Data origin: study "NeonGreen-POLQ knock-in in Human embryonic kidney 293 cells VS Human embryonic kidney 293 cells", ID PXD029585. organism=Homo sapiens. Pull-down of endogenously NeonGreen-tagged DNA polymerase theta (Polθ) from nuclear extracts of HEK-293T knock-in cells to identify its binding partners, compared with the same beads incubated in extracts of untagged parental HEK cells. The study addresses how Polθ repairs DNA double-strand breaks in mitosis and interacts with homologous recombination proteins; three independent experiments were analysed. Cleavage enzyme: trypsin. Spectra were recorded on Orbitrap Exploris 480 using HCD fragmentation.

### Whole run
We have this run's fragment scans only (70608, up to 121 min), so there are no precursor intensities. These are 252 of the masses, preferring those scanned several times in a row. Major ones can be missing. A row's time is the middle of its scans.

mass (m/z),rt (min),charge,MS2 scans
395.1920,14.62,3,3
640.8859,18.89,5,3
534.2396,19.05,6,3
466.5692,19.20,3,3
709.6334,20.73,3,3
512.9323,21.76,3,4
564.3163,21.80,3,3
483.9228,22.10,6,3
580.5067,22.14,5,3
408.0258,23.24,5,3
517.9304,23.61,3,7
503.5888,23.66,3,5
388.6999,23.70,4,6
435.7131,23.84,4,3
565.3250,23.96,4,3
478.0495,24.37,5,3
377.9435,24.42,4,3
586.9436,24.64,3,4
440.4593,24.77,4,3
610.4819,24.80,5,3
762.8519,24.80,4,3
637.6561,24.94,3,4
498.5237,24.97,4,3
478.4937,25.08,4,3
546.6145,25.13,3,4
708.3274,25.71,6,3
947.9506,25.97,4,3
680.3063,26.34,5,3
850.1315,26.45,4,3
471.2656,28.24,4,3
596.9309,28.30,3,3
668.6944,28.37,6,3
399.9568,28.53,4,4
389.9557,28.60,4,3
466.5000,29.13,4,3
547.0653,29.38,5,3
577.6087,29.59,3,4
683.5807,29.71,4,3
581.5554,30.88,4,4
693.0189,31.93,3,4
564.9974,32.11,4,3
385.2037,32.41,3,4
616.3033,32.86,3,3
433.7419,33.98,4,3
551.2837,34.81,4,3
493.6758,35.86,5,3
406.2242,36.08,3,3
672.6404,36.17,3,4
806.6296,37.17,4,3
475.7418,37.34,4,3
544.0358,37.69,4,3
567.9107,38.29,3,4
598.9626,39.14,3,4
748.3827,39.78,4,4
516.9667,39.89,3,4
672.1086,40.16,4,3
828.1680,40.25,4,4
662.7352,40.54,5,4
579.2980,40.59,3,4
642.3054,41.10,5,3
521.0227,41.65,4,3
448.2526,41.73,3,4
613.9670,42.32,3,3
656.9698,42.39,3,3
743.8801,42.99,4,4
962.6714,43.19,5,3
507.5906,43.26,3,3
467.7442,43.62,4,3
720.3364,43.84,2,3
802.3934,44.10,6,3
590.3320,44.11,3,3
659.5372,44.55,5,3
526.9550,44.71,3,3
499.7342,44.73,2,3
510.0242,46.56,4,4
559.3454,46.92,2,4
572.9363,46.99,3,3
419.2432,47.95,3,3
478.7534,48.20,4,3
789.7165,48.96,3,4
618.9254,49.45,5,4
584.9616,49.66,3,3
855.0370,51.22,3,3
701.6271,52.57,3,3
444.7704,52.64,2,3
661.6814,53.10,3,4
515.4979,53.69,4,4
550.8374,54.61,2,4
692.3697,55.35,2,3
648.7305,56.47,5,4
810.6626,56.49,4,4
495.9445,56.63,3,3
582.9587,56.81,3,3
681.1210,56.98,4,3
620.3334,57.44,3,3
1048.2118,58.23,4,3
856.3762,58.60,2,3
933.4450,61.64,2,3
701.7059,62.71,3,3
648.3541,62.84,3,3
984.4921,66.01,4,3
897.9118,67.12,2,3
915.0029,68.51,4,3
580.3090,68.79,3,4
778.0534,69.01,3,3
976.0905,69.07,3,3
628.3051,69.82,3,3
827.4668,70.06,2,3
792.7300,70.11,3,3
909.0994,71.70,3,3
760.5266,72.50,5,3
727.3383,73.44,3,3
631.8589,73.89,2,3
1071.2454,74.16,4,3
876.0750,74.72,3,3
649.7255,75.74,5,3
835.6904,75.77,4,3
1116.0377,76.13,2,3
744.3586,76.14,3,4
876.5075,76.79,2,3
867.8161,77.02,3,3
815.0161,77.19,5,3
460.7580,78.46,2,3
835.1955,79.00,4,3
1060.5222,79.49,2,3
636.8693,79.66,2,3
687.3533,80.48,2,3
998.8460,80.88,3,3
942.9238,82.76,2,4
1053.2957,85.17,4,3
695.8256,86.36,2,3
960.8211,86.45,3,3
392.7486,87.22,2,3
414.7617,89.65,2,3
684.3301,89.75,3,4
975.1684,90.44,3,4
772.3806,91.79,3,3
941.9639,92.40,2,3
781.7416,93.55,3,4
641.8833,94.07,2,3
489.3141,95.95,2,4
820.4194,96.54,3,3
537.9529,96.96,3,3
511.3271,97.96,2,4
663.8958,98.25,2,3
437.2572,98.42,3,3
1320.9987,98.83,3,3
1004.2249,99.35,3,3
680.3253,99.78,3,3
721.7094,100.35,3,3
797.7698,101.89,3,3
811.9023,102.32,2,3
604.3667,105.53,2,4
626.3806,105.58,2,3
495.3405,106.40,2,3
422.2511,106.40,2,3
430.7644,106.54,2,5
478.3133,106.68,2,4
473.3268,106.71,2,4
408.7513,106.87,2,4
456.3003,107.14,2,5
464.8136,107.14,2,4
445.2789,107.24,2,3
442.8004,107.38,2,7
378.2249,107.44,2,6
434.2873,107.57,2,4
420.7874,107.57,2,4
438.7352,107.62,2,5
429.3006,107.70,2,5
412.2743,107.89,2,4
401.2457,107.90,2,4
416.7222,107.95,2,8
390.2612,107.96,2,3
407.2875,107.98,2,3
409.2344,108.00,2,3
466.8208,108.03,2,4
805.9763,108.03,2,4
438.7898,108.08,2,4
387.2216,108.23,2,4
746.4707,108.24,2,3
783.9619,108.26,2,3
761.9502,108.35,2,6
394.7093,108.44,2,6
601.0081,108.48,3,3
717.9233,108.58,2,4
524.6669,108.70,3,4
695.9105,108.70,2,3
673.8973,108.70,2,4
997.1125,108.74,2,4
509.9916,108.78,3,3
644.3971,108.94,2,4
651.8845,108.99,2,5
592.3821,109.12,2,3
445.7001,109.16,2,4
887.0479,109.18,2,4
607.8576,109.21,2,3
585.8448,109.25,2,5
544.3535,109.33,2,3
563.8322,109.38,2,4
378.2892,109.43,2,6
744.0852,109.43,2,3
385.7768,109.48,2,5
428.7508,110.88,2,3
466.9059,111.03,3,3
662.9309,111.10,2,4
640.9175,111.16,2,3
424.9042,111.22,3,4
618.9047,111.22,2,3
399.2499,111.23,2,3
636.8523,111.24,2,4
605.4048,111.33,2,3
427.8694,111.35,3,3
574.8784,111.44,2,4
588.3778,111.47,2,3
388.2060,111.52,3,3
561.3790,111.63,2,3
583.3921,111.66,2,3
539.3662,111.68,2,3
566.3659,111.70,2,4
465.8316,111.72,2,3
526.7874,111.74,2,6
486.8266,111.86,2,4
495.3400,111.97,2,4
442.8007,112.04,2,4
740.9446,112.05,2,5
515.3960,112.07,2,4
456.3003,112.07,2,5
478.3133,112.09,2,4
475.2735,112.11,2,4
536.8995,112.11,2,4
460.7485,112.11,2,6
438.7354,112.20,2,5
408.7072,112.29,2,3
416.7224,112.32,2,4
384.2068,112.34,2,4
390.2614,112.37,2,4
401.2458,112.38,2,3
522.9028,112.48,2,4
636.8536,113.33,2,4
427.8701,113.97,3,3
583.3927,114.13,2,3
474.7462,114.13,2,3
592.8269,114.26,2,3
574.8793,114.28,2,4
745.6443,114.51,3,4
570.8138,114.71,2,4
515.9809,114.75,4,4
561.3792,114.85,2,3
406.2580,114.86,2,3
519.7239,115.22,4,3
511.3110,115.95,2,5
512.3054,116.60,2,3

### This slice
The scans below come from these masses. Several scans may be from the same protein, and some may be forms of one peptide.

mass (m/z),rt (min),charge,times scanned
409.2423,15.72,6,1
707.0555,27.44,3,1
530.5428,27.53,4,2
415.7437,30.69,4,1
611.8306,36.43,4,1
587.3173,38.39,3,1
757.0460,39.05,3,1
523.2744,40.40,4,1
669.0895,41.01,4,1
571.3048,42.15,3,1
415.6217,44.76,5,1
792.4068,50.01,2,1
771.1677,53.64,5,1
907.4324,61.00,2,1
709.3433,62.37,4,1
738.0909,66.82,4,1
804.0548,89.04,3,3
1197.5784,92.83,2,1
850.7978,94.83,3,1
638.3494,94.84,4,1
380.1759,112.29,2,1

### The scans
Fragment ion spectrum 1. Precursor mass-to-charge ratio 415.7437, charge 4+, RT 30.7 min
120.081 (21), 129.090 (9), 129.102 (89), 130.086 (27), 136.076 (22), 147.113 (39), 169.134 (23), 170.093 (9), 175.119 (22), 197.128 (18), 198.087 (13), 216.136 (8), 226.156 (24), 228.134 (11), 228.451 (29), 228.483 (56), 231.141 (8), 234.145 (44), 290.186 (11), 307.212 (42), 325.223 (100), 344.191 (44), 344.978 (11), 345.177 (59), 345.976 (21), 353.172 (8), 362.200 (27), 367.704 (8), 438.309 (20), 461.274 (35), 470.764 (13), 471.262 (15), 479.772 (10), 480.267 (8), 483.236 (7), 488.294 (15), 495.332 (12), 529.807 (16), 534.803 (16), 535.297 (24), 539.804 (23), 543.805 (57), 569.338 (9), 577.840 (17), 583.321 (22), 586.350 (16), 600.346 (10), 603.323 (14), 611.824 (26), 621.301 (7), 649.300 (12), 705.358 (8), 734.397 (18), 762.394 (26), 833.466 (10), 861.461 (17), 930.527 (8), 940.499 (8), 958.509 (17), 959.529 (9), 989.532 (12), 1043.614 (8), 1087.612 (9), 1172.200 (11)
Ions assigned:
ion	m/z
y1	147.113
y2	234.145
y3	362.200
y4	461.274
y4²⁺	231.141
y9²⁺	539.804
y10²⁺	583.321
y11²⁺	611.824
b2	226.156
b3	325.223
b4	438.309
b5	495.332
b9²⁺	479.772
b10²⁺	543.805
b11²⁺	600.346
y1-H2O	129.102
y1-NH3	130.086
y2-H2O	216.136
y3-H2O	344.191
y3-NH3	345.177
y11-NH3²⁺	603.323
b3-H2O	307.212
b9-H2O²⁺	470.764
b9-NH3²⁺	471.262
b10-H2O²⁺	534.803
b10-NH3²⁺	535.297
internal PV-CO	169.134
internal PV	197.128
internal VQ	228.134
imm Y	136.076
Rank 1: KPVLGSYRGQIVQSK (0.99)
Source protein: Cytoskeleton-associated protein 2 (CKAP2, Q8WWK9)

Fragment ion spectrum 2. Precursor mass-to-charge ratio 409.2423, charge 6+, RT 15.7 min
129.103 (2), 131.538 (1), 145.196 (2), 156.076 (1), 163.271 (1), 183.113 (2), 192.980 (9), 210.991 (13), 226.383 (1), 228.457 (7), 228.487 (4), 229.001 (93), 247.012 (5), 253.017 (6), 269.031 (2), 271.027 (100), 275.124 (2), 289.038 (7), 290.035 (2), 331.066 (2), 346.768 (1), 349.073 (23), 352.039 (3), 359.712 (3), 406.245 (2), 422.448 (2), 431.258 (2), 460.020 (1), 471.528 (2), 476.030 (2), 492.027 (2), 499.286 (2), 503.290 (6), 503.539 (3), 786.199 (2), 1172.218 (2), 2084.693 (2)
Ions assigned: -
Rank 1: no confident match

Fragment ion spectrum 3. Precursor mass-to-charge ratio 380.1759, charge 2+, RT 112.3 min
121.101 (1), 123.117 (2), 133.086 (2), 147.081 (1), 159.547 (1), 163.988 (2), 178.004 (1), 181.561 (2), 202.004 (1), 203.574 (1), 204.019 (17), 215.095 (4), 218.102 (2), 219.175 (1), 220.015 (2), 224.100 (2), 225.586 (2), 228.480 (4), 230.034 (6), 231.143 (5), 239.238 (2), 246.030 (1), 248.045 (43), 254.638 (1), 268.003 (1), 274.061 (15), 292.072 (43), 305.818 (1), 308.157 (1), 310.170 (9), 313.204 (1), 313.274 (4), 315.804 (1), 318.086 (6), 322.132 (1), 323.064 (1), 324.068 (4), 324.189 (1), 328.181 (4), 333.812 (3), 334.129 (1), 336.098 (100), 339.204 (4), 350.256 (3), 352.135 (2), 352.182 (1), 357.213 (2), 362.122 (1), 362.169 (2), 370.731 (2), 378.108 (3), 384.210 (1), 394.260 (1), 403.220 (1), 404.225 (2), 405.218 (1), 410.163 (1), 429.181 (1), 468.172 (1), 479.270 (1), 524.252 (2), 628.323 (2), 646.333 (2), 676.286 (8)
Ions assigned: -
Rank 1: none found

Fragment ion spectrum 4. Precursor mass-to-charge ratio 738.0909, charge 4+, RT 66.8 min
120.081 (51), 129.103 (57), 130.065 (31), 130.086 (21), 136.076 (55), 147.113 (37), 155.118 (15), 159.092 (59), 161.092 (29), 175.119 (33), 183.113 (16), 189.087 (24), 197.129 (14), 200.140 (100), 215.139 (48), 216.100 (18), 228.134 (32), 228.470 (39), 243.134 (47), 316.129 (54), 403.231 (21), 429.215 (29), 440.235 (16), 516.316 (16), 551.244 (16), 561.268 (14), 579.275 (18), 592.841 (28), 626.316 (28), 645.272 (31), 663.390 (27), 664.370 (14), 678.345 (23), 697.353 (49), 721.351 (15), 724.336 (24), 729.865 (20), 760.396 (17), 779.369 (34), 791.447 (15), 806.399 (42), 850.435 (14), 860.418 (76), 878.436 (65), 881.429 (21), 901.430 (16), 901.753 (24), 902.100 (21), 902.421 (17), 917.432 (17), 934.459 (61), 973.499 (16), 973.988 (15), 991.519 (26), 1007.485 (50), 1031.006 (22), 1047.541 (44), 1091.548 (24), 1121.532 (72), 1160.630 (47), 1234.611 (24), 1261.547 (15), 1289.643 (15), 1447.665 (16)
Ions assigned:
ion	m/z
y1	147.113
y8	1007.485
y9	1121.532
y9²⁺	561.268
y18³⁺	721.351
y1-H2O	129.103
y1-NH3	130.086
y16-H2O²⁺	934.459
b11-NH3²⁺	645.272
Rank 1: KMEGDLNEM[+15.9949]EIQLGHSNRQM[+15.9949]AETQK (0.40); or KM[+15.9949]EGDLNEMEIQLGHSNRQM[+15.9949]AETQK (0.20); or anything else (0.40)
Source protein: Myosin-13 (MYH13, Q9UKX3), if the peptide is right
Another precursor seems to contribute: ELLNFYAWQHR (2+), giving y1 175.119, b2 243.134, y3 440.235, y4 626.316, y5 697.353, y6 860.418, y9 1234.611

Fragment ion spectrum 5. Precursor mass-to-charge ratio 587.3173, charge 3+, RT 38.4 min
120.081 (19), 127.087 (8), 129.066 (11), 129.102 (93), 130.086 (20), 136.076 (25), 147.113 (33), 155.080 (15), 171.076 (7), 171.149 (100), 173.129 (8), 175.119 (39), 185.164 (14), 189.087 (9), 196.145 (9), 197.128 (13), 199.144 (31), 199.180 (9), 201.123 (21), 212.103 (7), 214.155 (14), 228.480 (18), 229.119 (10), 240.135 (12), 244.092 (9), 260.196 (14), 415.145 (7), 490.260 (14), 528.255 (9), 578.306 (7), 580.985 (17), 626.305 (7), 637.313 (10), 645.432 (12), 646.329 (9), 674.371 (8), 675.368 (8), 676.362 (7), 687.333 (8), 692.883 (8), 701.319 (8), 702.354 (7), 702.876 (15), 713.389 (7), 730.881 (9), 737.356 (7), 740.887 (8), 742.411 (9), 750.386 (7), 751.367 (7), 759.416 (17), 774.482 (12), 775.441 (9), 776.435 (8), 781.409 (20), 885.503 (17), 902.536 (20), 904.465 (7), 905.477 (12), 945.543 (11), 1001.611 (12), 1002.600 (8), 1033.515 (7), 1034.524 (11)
Ions assigned:
ion	m/z
y1	147.113
y2	260.196
y6	645.432
y7	774.482
y8	902.536
y9	1001.611
y13²⁺	730.881
y14²⁺	781.409
b2	199.144
y1-H2O	129.102
y1-NH3	130.086
y8-NH3	885.503
a2	171.149
Rank 1: VVTSEDQVQEGTKVLK (0.99)
Source protein: Cytoskeleton-associated protein 2 (CKAP2, Q8WWK9)

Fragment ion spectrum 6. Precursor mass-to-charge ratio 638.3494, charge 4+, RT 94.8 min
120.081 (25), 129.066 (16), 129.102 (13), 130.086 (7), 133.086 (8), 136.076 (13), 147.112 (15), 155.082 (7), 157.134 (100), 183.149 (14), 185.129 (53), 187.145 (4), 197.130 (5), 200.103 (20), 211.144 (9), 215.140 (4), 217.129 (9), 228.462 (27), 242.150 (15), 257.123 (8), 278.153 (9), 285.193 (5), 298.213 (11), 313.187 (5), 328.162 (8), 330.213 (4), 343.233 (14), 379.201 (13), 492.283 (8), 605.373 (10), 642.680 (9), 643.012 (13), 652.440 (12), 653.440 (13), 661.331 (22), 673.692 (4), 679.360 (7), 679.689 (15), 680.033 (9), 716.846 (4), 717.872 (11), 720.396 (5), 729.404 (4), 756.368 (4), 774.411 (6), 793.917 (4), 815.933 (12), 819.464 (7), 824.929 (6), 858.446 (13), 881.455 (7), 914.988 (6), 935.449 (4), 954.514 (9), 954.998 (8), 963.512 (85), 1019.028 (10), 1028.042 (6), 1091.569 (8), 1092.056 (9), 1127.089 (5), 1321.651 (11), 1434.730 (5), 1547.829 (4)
Ions assigned:
ion	m/z
y1	147.112
y2	278.153
y3	379.201
y4	492.283
y5	605.373
y6	720.396
y7	819.464
y12²⁺	729.404
y13²⁺	793.917
y14²⁺	858.446
y15²⁺	914.988
y16²⁺	963.512
y16³⁺	642.680
y19²⁺	1091.569
y20²⁺	1127.089
b2	185.129
b3	298.213
y1-H2O	129.102
y1-NH3	130.086
y16-H2O²⁺	954.514
y16-NH3²⁺	954.998
y17-NH3²⁺	1019.028
a2	157.134
internal AG	129.066
internal PI-CO	183.149
internal TI-CO	187.145
internal TI-H2O	197.130
internal AQ	200.103
internal PI	211.144
internal TI	215.140
internal LAG	242.150
internal GAQ	257.123
internal LAGA	313.187
internal AGAQ	328.162
internal PIEEMR	756.368
y16³⁺ 13C	643.012
Rank 1: AILAGAQPIEEMRHTIVDILTMK (0.99)
Source protein: Cytoskeleton-associated protein 2 (CKAP2, Q8WWK9)

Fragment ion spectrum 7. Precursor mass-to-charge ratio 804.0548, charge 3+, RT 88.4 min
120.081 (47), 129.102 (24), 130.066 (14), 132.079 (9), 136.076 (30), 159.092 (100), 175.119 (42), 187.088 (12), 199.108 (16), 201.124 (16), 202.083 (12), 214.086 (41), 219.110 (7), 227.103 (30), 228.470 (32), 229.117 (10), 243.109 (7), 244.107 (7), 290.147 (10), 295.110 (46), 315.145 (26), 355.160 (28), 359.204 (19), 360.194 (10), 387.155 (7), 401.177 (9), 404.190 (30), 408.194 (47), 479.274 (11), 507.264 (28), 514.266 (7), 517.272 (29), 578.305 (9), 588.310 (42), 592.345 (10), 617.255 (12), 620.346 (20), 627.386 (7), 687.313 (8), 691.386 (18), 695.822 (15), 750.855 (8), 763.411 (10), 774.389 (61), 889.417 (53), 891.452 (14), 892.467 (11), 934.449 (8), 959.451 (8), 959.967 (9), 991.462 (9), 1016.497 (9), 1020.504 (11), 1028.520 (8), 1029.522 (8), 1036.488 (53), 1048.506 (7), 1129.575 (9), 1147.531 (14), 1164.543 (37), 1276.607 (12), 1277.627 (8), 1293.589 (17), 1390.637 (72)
Ions assigned:
ion	m/z
y1	175.119
y2	290.147
y3	404.190
y4	517.272
y5	588.310
y6	774.389
y7	889.417
y8	1036.488
y9	1164.543
y10	1293.589
y11	1390.637
y11²⁺	695.822
b2	295.110
b3	408.194
b4	507.264
b5	620.346
b6	691.386
b8	892.467
y11-NH3²⁺	687.313
y12-H2O²⁺	750.855
b6-CH4SO	627.386
internal PE-CO	199.108
internal SN	202.083
internal PE	227.103
internal NQ	243.109
internal QPE	355.160
internal M[+15.9949]LV	360.194
internal ASNQ	401.177
internal PEQFD	617.255
imm F	120.081
imm W	159.092
Rank 1: FM[+15.9949]LVLASNQPEQFDWAINDR (0.99)
Source protein: ATPase family AAA domain-containing protein 3A (ATAD3A, Q9NVI7)

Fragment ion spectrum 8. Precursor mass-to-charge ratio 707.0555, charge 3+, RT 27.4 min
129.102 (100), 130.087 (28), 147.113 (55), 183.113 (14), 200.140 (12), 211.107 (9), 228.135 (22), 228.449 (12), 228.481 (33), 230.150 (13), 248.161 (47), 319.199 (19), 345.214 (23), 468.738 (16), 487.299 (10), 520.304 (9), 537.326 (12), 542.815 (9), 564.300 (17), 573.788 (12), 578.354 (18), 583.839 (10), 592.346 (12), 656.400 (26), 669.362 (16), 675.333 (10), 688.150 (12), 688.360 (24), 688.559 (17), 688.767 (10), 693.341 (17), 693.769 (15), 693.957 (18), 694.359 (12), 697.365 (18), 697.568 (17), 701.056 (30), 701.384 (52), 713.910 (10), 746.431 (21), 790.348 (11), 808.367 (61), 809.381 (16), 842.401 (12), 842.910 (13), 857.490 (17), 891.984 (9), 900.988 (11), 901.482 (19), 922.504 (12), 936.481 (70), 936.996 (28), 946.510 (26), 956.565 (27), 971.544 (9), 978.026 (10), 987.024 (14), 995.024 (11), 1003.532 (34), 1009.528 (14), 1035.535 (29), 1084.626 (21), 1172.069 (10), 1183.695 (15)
Ions assigned:
ion	m/z
y1	147.113
y2	248.161
y3	319.199
y6	564.300
y7	693.341
y8	808.367
y9²⁺	468.738
y10	1035.535
y17²⁺	946.510
y18²⁺	1003.532
y18³⁺	669.362
b2	228.135
b6	746.431
b8	956.565
b9	1084.626
b9²⁺	542.815
b10	1183.695
b10²⁺	592.346
b11²⁺	656.400
b12²⁺	713.910
b16²⁺	900.988
b18²⁺	987.024
y1-H2O	129.102
y1-NH3	130.087
y2-H2O	230.150
y7-H2O	675.333
y8-H2O	790.348
y11-NH3²⁺	573.788
y18-NH3²⁺	995.024
b2-NH3	211.107
b10-NH3²⁺	583.839
b16-H2O²⁺	891.984
b18-H2O²⁺	978.026
a2	200.140
precursor-H2O³⁺	701.056
precursor-NH3³⁺	701.384
b16²⁺ 13C	901.482
Rank 1: INSFRKPLQVKDESSAATK (0.99)
Source protein: Cytoskeleton-associated protein 2 (CKAP2, Q8WWK9)

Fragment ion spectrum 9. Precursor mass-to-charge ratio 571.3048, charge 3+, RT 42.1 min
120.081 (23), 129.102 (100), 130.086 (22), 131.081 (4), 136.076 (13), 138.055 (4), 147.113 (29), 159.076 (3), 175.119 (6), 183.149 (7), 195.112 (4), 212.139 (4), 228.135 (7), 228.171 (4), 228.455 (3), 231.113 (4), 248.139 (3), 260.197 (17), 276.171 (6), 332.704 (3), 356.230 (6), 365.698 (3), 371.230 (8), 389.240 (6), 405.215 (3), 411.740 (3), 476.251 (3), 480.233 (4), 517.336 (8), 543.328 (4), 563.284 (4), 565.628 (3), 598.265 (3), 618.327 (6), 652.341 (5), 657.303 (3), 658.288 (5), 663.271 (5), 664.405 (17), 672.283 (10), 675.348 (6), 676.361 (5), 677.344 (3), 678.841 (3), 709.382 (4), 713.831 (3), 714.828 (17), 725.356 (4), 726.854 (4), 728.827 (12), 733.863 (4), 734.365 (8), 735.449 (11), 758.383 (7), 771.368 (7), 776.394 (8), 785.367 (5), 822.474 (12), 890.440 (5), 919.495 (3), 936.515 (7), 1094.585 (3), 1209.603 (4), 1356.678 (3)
Ions assigned:
ion	m/z
y1	147.113
y2	260.197
y3	389.240
y4	517.336
y5	664.405
y5²⁺	332.704
y6	735.449
y7	822.474
y7²⁺	411.740
y8	936.515
y10	1094.585
y11	1209.603
y12	1356.678
y12²⁺	678.841
b2	228.171
b3	356.230
b5	618.327
b6	675.348
b7	776.394
b8	890.440
b13²⁺	726.854
y1-H2O	129.102
y1-NH3	130.086
y3-H2O	371.230
y8-NH3	919.495
y13-H2O²⁺	733.863
y13-NH3²⁺	734.365
b7-H2O	758.383
b9-H2O²⁺	480.233
precursor-NH3³⁺	565.628
internal GT-CO	131.081
internal GT	159.076
internal VQ	228.135
internal FK	276.171
internal FKE	405.215
internal AFKE	476.251
imm F	120.081
Rank 1: KVQFDGTNSAFKELK (0.99)
Source protein: Cytoskeleton-associated protein 2 (CKAP2, Q8WWK9)

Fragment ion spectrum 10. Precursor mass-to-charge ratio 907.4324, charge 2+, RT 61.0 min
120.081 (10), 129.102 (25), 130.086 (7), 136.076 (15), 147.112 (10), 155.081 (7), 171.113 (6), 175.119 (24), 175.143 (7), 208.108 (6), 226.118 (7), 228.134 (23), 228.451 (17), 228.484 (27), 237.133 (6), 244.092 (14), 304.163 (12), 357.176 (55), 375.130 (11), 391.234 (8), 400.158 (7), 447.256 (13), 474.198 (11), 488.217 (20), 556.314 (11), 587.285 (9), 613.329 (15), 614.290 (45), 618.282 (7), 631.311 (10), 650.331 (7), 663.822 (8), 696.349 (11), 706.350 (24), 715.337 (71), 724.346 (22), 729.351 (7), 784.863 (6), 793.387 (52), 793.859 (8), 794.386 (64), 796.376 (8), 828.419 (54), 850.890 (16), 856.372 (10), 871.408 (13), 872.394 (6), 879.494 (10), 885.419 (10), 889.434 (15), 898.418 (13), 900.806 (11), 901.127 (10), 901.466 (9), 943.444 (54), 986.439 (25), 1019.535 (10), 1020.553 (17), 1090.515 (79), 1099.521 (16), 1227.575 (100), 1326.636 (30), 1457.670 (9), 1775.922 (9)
Ions assigned:
ion	m/z
y1	175.119
y2	304.163
y5	618.282
y6	715.337
y7	828.419
y8	943.444
y9	1090.515
y10	1227.575
y10²⁺	614.290
y11	1326.636
y11²⁺	663.822
y12	1457.670
y12²⁺	729.351
y13²⁺	793.859
y14²⁺	850.890
b2	228.134
b3	357.176
b4	488.217
b5	587.285
b6	724.346
b7	871.408
b8	986.439
b9	1099.521
y13-H2O²⁺	784.863
a6	696.349
precursor-H2O²⁺	898.418
internal PG	155.081
internal VH	237.133
internal NE	244.092
internal NEM	375.130
internal HFD	400.158
internal NEMV	474.198
imm F	120.081
Rank 1: INEMVHFDLPGQEER (0.99)
Source protein: ATPase family AAA domain-containing protein 3A (ATAD3A, Q9NVI7)

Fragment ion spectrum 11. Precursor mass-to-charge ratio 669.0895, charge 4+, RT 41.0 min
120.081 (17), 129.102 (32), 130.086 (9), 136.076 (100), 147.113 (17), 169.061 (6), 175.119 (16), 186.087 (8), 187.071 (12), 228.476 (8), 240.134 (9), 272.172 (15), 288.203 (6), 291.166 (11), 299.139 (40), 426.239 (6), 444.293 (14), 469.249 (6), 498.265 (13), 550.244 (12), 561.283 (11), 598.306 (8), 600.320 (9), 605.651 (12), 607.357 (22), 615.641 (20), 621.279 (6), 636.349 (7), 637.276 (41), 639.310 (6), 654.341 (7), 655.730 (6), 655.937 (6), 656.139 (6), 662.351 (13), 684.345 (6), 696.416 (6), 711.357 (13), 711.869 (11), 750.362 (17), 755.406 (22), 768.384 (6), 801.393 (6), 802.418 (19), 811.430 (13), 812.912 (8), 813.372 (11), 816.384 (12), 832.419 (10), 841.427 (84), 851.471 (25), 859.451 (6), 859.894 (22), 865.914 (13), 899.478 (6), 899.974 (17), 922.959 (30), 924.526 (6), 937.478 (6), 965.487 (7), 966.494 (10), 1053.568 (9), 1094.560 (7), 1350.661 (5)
Ions assigned:
ion	m/z
y1	175.119
y2	272.172
y4	498.265
y7	851.471
y7²⁺	426.239
y8	966.494
y9	1094.560
y11²⁺	654.341
y12²⁺	711.357
b8	802.418
b9	965.487
b22³⁺	801.393
imm F	120.081
imm Y	136.076
Rank 1: FTRVPSGGYSSINNVQDPQKPEPR (0.90)
Source protein: Endoplasmic reticulum mannosyl-oligosaccharide 1,2-alpha-mannosidase (MAN1B1, Q9UKM7)

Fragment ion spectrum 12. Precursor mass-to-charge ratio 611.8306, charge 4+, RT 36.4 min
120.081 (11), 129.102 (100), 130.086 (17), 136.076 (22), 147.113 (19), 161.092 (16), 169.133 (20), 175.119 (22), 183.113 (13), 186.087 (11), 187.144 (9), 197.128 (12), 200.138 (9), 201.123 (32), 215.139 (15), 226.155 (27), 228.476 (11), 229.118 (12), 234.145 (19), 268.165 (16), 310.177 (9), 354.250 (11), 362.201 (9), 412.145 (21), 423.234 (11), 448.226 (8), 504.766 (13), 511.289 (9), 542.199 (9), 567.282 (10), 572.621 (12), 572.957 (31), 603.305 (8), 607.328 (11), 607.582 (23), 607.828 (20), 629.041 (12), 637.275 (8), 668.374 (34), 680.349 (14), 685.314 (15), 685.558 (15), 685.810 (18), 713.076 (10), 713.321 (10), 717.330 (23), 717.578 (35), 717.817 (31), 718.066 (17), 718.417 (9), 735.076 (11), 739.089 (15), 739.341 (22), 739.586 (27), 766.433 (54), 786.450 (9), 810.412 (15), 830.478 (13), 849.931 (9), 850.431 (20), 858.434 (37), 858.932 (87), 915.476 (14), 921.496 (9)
Against scan 1, this peptide measures about 784.35 Da heavier. Recurring here: that scan's y1, y2 and y3.
Ions assigned:
ion	m/z
y1	147.113
y2	234.145
y3	362.201
y12²⁺	668.374
y14²⁺	766.433
y14³⁺	511.289
y15²⁺	830.478
y17³⁺	629.041
y1-H2O	129.102
y1-NH3	130.086
b4-NH3	412.145
b5-H2O	542.199
b8-H2O²⁺	448.226
precursor-H2O⁴⁺	607.328
precursor-NH3⁴⁺	607.582
internal PKK	354.250
imm Y	136.076
precursor-NH3⁴⁺ 13C	607.828
Rank 1: QDANMPKKPVLGSYRGQIVQSK (0.90)
Source protein: Cytoskeleton-associated protein 2 (CKAP2, Q8WWK9)

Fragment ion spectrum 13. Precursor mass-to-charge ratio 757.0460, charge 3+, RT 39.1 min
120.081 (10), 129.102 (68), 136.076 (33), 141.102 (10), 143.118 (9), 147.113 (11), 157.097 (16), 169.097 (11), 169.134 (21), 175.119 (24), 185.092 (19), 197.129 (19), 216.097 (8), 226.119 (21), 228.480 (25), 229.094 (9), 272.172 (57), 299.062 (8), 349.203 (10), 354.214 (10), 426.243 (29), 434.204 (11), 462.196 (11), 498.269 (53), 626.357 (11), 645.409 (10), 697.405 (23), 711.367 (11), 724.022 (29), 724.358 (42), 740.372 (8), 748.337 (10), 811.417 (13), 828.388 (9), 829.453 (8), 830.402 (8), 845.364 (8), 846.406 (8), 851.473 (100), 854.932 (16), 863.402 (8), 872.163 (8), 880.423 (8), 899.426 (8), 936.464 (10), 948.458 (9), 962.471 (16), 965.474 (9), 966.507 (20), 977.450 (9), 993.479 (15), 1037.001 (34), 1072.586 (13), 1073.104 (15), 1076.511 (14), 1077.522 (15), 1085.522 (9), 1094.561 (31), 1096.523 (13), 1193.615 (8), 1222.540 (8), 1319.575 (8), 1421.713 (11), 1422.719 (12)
Against scan 11, the neutral mass is about 404.21 Da lighter. The peaks in common include that scan's y1, y2, y4, y7, y7²⁺, y8, y9 and y12²⁺.
Ions assigned:
ion	m/z
y1	175.119
y2	272.172
y4	498.269
y5	626.357
y7	851.473
y7²⁺	426.243
y8	966.507
y9	1094.561
y10	1193.615
y12	1421.713
y12²⁺	711.367
y14²⁺	811.417
y15²⁺	854.932
y16²⁺	936.464
y18²⁺	993.479
y19²⁺	1037.001
y20²⁺	1085.522
y20³⁺	724.022
b2	197.129
b10	962.471
b11	1076.511
y9-NH3	1077.522
y15-NH3²⁺	846.406
b9-H2O	830.402
a2	169.134
internal PS-CO	157.097
internal PS	185.092
internal PQ	226.119
internal NN	229.094
internal PQK	354.214
internal PSGGY	462.196
imm Y	136.076
y20³⁺ 13C	724.358
y12 13C	1422.719
Rank 1: VPSGGYSSINNVQDPQKPEPR (0.99)
Source protein: Endoplasmic reticulum mannosyl-oligosaccharide 1,2-alpha-mannosidase (MAN1B1, Q9UKM7)

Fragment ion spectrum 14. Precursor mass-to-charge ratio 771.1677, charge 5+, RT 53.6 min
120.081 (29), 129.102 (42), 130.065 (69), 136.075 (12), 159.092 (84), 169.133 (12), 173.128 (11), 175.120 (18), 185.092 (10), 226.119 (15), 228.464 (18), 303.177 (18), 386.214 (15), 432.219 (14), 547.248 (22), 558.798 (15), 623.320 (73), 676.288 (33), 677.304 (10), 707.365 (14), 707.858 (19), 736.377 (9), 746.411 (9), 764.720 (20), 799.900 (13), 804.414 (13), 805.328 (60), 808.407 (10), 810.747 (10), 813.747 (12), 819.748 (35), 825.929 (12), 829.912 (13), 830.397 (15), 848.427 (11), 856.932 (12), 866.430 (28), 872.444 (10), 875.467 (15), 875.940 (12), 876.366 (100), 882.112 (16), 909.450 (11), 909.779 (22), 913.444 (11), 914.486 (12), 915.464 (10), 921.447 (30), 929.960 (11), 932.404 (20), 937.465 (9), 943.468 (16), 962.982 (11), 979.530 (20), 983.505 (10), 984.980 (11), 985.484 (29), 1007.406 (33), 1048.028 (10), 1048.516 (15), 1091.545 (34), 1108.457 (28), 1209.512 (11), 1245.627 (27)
Ions assigned:
ion	m/z
y1	175.120
y2	303.177
y3	432.219
y4	547.248
y5	676.288
y6	805.328
y7	876.366
y8	1007.406
y9	1108.457
y10	1209.512
b9	979.530
b10²⁺	558.798
b11	1245.627
b11²⁺	623.320
b13²⁺	707.365
b15²⁺	799.900
b16²⁺	856.932
b17²⁺	921.447
b18²⁺	985.484
b23³⁺	819.748
b25³⁺	915.464
internal PAG	226.119
imm F	120.081
imm W	159.092
Rank 1: RPPNSVVTQHEPAGQNEKPVGSFWTTMAEEDEQR (0.99)
Source protein: Cytoskeleton-associated protein 2 (CKAP2, Q8WWK9)

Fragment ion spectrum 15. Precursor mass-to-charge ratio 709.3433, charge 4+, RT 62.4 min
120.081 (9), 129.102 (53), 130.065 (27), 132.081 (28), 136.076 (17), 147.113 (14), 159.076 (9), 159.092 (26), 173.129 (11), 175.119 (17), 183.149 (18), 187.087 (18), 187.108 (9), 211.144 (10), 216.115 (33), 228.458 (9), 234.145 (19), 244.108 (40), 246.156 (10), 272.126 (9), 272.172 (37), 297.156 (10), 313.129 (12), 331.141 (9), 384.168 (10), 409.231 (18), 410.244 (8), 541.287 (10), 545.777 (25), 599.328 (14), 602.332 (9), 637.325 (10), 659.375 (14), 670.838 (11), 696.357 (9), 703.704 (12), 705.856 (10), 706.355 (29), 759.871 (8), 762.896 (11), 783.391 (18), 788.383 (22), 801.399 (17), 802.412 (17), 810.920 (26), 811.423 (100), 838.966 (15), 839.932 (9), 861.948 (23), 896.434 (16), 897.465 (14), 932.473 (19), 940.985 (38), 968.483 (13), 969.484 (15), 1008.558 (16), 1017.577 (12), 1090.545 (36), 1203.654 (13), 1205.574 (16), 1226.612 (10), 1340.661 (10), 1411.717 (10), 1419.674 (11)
Ions assigned:
ion	m/z
y1	147.113
y2	234.145
y9	1090.545
y9²⁺	545.777
y10	1205.574
y12	1419.674
y13²⁺	759.871
y14²⁺	788.383
b7	801.399
y1-H2O	129.102
b6-H2O	696.357
b7-H2O	783.391
b8-NH3	897.465
Rank 1: EEVKEVSIEDTGVDVDPEKLEMESK (0.90)
Source protein: Cytoskeleton-associated protein 2 (CKAP2, Q8WWK9)

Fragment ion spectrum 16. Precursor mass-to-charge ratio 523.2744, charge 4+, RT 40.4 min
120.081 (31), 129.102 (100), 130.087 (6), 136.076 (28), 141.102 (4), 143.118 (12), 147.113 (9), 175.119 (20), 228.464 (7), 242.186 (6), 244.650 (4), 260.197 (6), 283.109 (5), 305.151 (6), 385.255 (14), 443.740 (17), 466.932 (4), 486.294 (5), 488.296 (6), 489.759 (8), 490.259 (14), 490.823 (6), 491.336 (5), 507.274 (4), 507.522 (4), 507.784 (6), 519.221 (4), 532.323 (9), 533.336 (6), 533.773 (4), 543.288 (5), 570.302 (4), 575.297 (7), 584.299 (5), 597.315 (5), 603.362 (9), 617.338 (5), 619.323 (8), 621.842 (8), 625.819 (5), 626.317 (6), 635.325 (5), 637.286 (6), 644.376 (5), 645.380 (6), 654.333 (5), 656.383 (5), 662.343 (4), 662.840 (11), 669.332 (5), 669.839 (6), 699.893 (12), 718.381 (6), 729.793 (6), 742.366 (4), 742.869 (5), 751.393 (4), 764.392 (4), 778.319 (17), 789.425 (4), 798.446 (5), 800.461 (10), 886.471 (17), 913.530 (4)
Ions assigned:
ion	m/z
y1	175.119
y4	488.296
y4²⁺	244.650
y5	617.338
y6	718.381
y7	789.425
y8	886.471
y8²⁺	443.740
y9²⁺	507.784
a2	283.109
precursor-CH4SO⁴⁺	507.274
internal PATEGK	584.299
imm F	120.081
imm Y	136.076
precursor-CH4SO⁴⁺ 13C	507.522
Rank 1: M[+15.9949]YFDKYVLKPATEGKQR (0.90)
Source protein: ATPase family AAA domain-containing protein 3A (ATAD3A, Q9NVI7)

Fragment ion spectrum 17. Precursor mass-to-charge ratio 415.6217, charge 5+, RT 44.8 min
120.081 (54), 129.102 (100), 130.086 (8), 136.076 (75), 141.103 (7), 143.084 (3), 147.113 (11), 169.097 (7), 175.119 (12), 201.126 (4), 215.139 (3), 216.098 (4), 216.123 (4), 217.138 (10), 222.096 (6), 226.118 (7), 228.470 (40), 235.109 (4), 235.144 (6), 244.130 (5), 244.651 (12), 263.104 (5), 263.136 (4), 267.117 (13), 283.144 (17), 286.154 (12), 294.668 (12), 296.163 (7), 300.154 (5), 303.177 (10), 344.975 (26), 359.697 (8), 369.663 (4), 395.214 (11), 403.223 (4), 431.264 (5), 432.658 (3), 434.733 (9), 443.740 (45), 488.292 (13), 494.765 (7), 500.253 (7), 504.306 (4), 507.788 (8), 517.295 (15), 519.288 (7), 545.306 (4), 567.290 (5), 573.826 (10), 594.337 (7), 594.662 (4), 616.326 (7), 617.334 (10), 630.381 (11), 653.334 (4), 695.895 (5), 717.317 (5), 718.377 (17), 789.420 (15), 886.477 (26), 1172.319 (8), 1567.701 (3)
Relative to scan 16, the neutral mass is about 16.00 Da lighter. Shared peaks include scan 16's y4, y4²⁺, y5, y6, y7, y8, y8²⁺ and y9²⁺.
Ions assigned:
ion	m/z
y1	175.119
y2	303.177
y4	488.292
y4²⁺	244.651
y5	617.334
y6	718.377
y6²⁺	359.697
y7	789.420
y7²⁺	395.214
y8	886.477
y8²⁺	443.740
y8³⁺	296.163
y9²⁺	507.788
y2-NH3	286.154
y8-H2O²⁺	434.733
a2	267.117
internal PA-CO	141.103
internal PA	169.097
internal FD-CO	235.109
internal YV-CO	235.144
internal DK	244.130
internal FD	263.104
internal YV	263.136
imm F	120.081
imm Y	136.076
Rank 1: MYFDKYVLKPATEGKQR (0.99)
Source protein: ATPase family AAA domain-containing protein 3A (ATAD3A, Q9NVI7)

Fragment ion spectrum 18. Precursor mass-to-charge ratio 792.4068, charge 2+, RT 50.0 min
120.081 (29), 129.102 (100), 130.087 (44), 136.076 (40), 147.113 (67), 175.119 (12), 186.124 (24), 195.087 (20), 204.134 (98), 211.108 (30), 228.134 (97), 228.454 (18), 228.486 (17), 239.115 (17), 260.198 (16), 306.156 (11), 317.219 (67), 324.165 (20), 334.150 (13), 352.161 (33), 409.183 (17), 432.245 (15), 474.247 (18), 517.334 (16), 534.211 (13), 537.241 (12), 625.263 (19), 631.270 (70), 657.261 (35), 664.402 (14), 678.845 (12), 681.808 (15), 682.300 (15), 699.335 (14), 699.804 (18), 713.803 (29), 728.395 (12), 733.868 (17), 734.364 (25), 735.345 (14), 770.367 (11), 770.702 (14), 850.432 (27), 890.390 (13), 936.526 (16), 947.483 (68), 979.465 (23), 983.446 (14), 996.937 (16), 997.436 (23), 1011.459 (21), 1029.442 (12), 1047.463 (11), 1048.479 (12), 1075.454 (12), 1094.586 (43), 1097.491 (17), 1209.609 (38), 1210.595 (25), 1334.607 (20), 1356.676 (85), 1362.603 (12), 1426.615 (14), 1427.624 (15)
Relative to scan 9, this peptide measures about 128.09 Da lighter. The peaks in common include scan 9's y2, y4, y5, y8, y10, y11, y12 and y12²⁺. Shifted by that mass: that scan's b3 to 228.134 (b2 here).
Ions assigned:
ion	m/z
y1	147.113
y2	260.198
y4	517.334
y5	664.402
y8	936.526
y10	1094.586
y11	1209.609
y12	1356.676
y12²⁺	678.845
b2	228.134
y1-H2O	129.102
y1-NH3	130.087
y13-H2O²⁺	733.868
y13-NH3²⁺	734.364
b2-NH3	211.108
b6-NH3	631.270
imm F	120.081
Rank 1: VQFDGTNSAFKELK (0.99)
Source protein: Cytoskeleton-associated protein 2 (CKAP2, Q8WWK9)

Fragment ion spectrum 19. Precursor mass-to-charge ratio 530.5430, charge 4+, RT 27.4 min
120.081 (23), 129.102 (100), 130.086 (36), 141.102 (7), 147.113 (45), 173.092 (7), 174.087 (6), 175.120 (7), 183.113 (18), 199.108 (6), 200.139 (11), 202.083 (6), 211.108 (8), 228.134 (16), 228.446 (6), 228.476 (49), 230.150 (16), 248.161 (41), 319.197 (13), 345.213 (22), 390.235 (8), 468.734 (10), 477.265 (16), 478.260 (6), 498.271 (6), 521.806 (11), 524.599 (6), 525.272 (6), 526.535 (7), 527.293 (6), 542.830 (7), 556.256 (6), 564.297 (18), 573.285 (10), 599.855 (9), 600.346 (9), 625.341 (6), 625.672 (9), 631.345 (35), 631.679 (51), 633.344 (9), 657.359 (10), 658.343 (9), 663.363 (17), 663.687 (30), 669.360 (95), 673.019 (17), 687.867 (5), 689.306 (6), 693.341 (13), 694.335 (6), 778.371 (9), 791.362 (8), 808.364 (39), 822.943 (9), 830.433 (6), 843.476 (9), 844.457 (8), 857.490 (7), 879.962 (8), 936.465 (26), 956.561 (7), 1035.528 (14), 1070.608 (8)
The same neutral mass as scan 8, in a different charge state and at about the same time. Recurring here: scan 8's y2, y3, y6, y7, y8, y9²⁺, y10 and y18³⁺.
Ions assigned:
ion	m/z
y1	147.113
y2	248.161
y3	319.197
y4	390.235
y5	477.265
y6	564.297
y7	693.341
y8	808.364
y9	936.465
y9²⁺	468.734
y10	1035.528
y17³⁺	631.345
y18³⁺	669.360
b2	228.134
b7	843.476
b8	956.561
y1-H2O	129.102
y1-NH3	130.086
y2-H2O	230.150
y11-H2O²⁺	573.285
b2-NH3	211.108
a2	200.139
internal AT	173.092
internal NS-CO	174.087
internal NS	202.083
imm F	120.081
y17³⁺ 13C	631.679
Rank 1: INSFRKPLQVKDESSAATK (0.99)
Source protein: Cytoskeleton-associated protein 2 (CKAP2, Q8WWK9)

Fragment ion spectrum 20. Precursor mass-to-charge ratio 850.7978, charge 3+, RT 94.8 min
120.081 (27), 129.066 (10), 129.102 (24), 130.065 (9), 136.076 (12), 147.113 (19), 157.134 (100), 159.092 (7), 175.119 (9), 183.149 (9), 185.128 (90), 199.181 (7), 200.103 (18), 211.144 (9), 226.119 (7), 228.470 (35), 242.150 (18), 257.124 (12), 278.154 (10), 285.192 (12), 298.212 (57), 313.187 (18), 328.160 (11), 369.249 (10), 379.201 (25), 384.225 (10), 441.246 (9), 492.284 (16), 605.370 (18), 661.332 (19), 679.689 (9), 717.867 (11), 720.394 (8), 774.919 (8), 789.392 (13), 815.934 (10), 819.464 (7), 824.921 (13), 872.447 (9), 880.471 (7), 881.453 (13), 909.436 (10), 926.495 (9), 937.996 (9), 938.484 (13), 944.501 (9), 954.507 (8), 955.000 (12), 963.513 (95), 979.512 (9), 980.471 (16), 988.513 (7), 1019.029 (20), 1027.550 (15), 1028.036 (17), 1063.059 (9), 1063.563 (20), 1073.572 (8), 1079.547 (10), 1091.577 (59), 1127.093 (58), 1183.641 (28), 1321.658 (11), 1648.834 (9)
The same neutral mass as scan 6, at another charge and at about the same time. Shared peaks include scan 6's y3, y4, y5, y6, y7, y16²⁺, y19²⁺ and y20²⁺.
Ions assigned:
ion	m/z
y1	147.113
y2	278.154
y3	379.201
y4	492.284
y5	605.370
y6	720.394
y7	819.464
y16²⁺	963.513
y17²⁺	1027.550
y18²⁺	1063.059
y19²⁺	1091.577
y20²⁺	1127.093
y21²⁺	1183.641
b2	185.128
b3	298.212
b4	369.249
y1-H2O	129.102
y16-H2O²⁺	954.507
y16-NH3²⁺	955.000
y17-NH3²⁺	1019.029
a2	157.134
internal AG	129.066
internal PI-CO	183.149
internal AQ	200.103
internal PI	211.144
internal QP	226.119
internal LAG	242.150
internal GAQ	257.124
internal LAGA	313.187
internal AGAQ	328.160
y18²⁺ 13C	1063.563
Rank 1: AILAGAQPIEEMRHTIVDILTMK (0.99)
Source protein: Cytoskeleton-associated protein 2 (CKAP2, Q8WWK9)

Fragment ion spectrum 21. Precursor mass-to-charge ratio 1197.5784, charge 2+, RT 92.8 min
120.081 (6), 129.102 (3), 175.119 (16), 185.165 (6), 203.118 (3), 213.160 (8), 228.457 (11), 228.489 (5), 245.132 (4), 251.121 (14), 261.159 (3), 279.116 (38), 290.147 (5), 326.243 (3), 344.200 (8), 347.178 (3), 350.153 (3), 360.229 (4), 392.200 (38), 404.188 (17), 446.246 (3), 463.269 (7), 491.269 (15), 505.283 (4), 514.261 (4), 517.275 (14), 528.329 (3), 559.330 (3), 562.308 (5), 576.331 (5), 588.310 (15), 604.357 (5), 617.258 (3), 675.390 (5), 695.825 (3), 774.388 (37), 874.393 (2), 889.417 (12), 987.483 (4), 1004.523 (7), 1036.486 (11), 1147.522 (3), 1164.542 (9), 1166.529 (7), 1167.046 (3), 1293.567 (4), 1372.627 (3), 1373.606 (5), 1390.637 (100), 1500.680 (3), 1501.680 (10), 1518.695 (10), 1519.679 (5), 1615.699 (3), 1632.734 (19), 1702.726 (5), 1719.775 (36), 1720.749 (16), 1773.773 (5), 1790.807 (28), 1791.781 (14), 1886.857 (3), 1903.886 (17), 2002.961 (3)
Compared with scan 7, this peptide measures about 16.00 Da lighter. Recurring here: scan 7's y4, y5, y6, y7, y8, y9, y11 and y11²⁺. Moved by the same mass: scan 7's b2 to 279.116, b3 to 392.200, b4 to 491.269, b5 to 604.357, b6 to 675.390.
Ions assigned:
ion	m/z
y1	175.119
y2	290.147
y3	404.188
y4	517.275
y5	588.310
y6	774.388
y7	889.417
y8	1036.486
y9	1164.542
y11	1390.637
y11²⁺	695.825
y12	1518.695
y13	1632.734
y14	1719.775
y15	1790.807
y16	1903.886
y17	2002.961
b2	279.116
b3	392.200
b4	491.269
b5	604.357
b6	675.390
b9	1004.523
y9-NH3	1147.522
y11-H2O	1372.627
y11-NH3	1373.606
y12-H2O	1500.680
y12-NH3	1501.680
y13-NH3	1615.699
y15-NH3	1773.773
y16-NH3	1886.857
a2	251.121
internal LV-CO	185.165
internal LV	213.160
internal ML	245.132
internal LVL	326.243
internal MLV	344.200
internal PEQFD	617.258
imm F	120.081
Rank 1: FMLVLASNQPEQFDWAINDR (0.99)
Source protein: ATPase family AAA domain-containing protein 3A (ATAD3A, Q9NVI7)

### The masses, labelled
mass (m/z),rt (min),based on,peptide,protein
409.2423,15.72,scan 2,unknown,-
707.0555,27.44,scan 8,INSFRKPLQVKDESSAATK,CKAP2
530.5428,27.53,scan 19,INSFRKPLQVKDESSAATK,CKAP2
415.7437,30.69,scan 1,KPVLGSYRGQIVQSK,CKAP2
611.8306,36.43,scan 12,QDANMPKKPVLGSYRGQIVQSK,CKAP2
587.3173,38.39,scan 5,VVTSEDQVQEGTKVLK,CKAP2
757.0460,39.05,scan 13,VPSGGYSSINNVQDPQKPEPR,MAN1B1
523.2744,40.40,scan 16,M[+15.9949]YFDKYVLKPATEGKQR,ATAD3A
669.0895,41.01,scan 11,FTRVPSGGYSSINNVQDPQKPEPR,MAN1B1
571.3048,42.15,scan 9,KVQFDGTNSAFKELK,CKAP2
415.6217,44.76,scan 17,MYFDKYVLKPATEGKQR,ATAD3A
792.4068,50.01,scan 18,VQFDGTNSAFKELK,CKAP2
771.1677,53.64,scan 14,RPPNSVVTQHEPAGQNEKPVGSFWTTMAEEDEQR,CKAP2
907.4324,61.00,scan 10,INEMVHFDLPGQEER,ATAD3A
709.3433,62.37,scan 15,EEVKEVSIEDTGVDVDPEKLEMESK,CKAP2
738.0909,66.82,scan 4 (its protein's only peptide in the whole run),KMEGDLNEM[+15.9949]EIQLGHSNRQM[+15.9949]AETQK (only a guess),"MYH13, if the peptide is right (rests on one peptide)"
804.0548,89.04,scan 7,FM[+15.9949]LVLASNQPEQFDWAINDR,ATAD3A
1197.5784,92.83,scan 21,FMLVLASNQPEQFDWAINDR,ATAD3A
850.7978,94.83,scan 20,AILAGAQPIEEMRHTIVDILTMK,CKAP2
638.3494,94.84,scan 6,AILAGAQPIEEMRHTIVDILTMK,CKAP2
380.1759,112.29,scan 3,unknown,-

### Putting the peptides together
- Scans 1, 5, 6, 8, 9, 12, 14, 15, 18, 19 and 20: 9 peptides of Cytoskeleton-associated protein 2 (CKAP2, Q8WWK9). These scans cover residues 58-73, 166-206, 384-417, 487-509, 528-552 and 606-620 of its 683 residues.
- Scans 7, 10, 16, 17 and 21: 3 peptides of ATPase family AAA domain-containing protein 3A (ATAD3A, Q9NVI7). These scans cover residues 447-481 and 487-503 of its 586 residues.
- Scans 11 and 13: 2 peptides of Endoplasmic reticulum mannosyl-oligosaccharide 1,2-alpha-mannosidase (MAN1B1, Q9UKM7). These scans cover residues 630-653 of its 699 residues.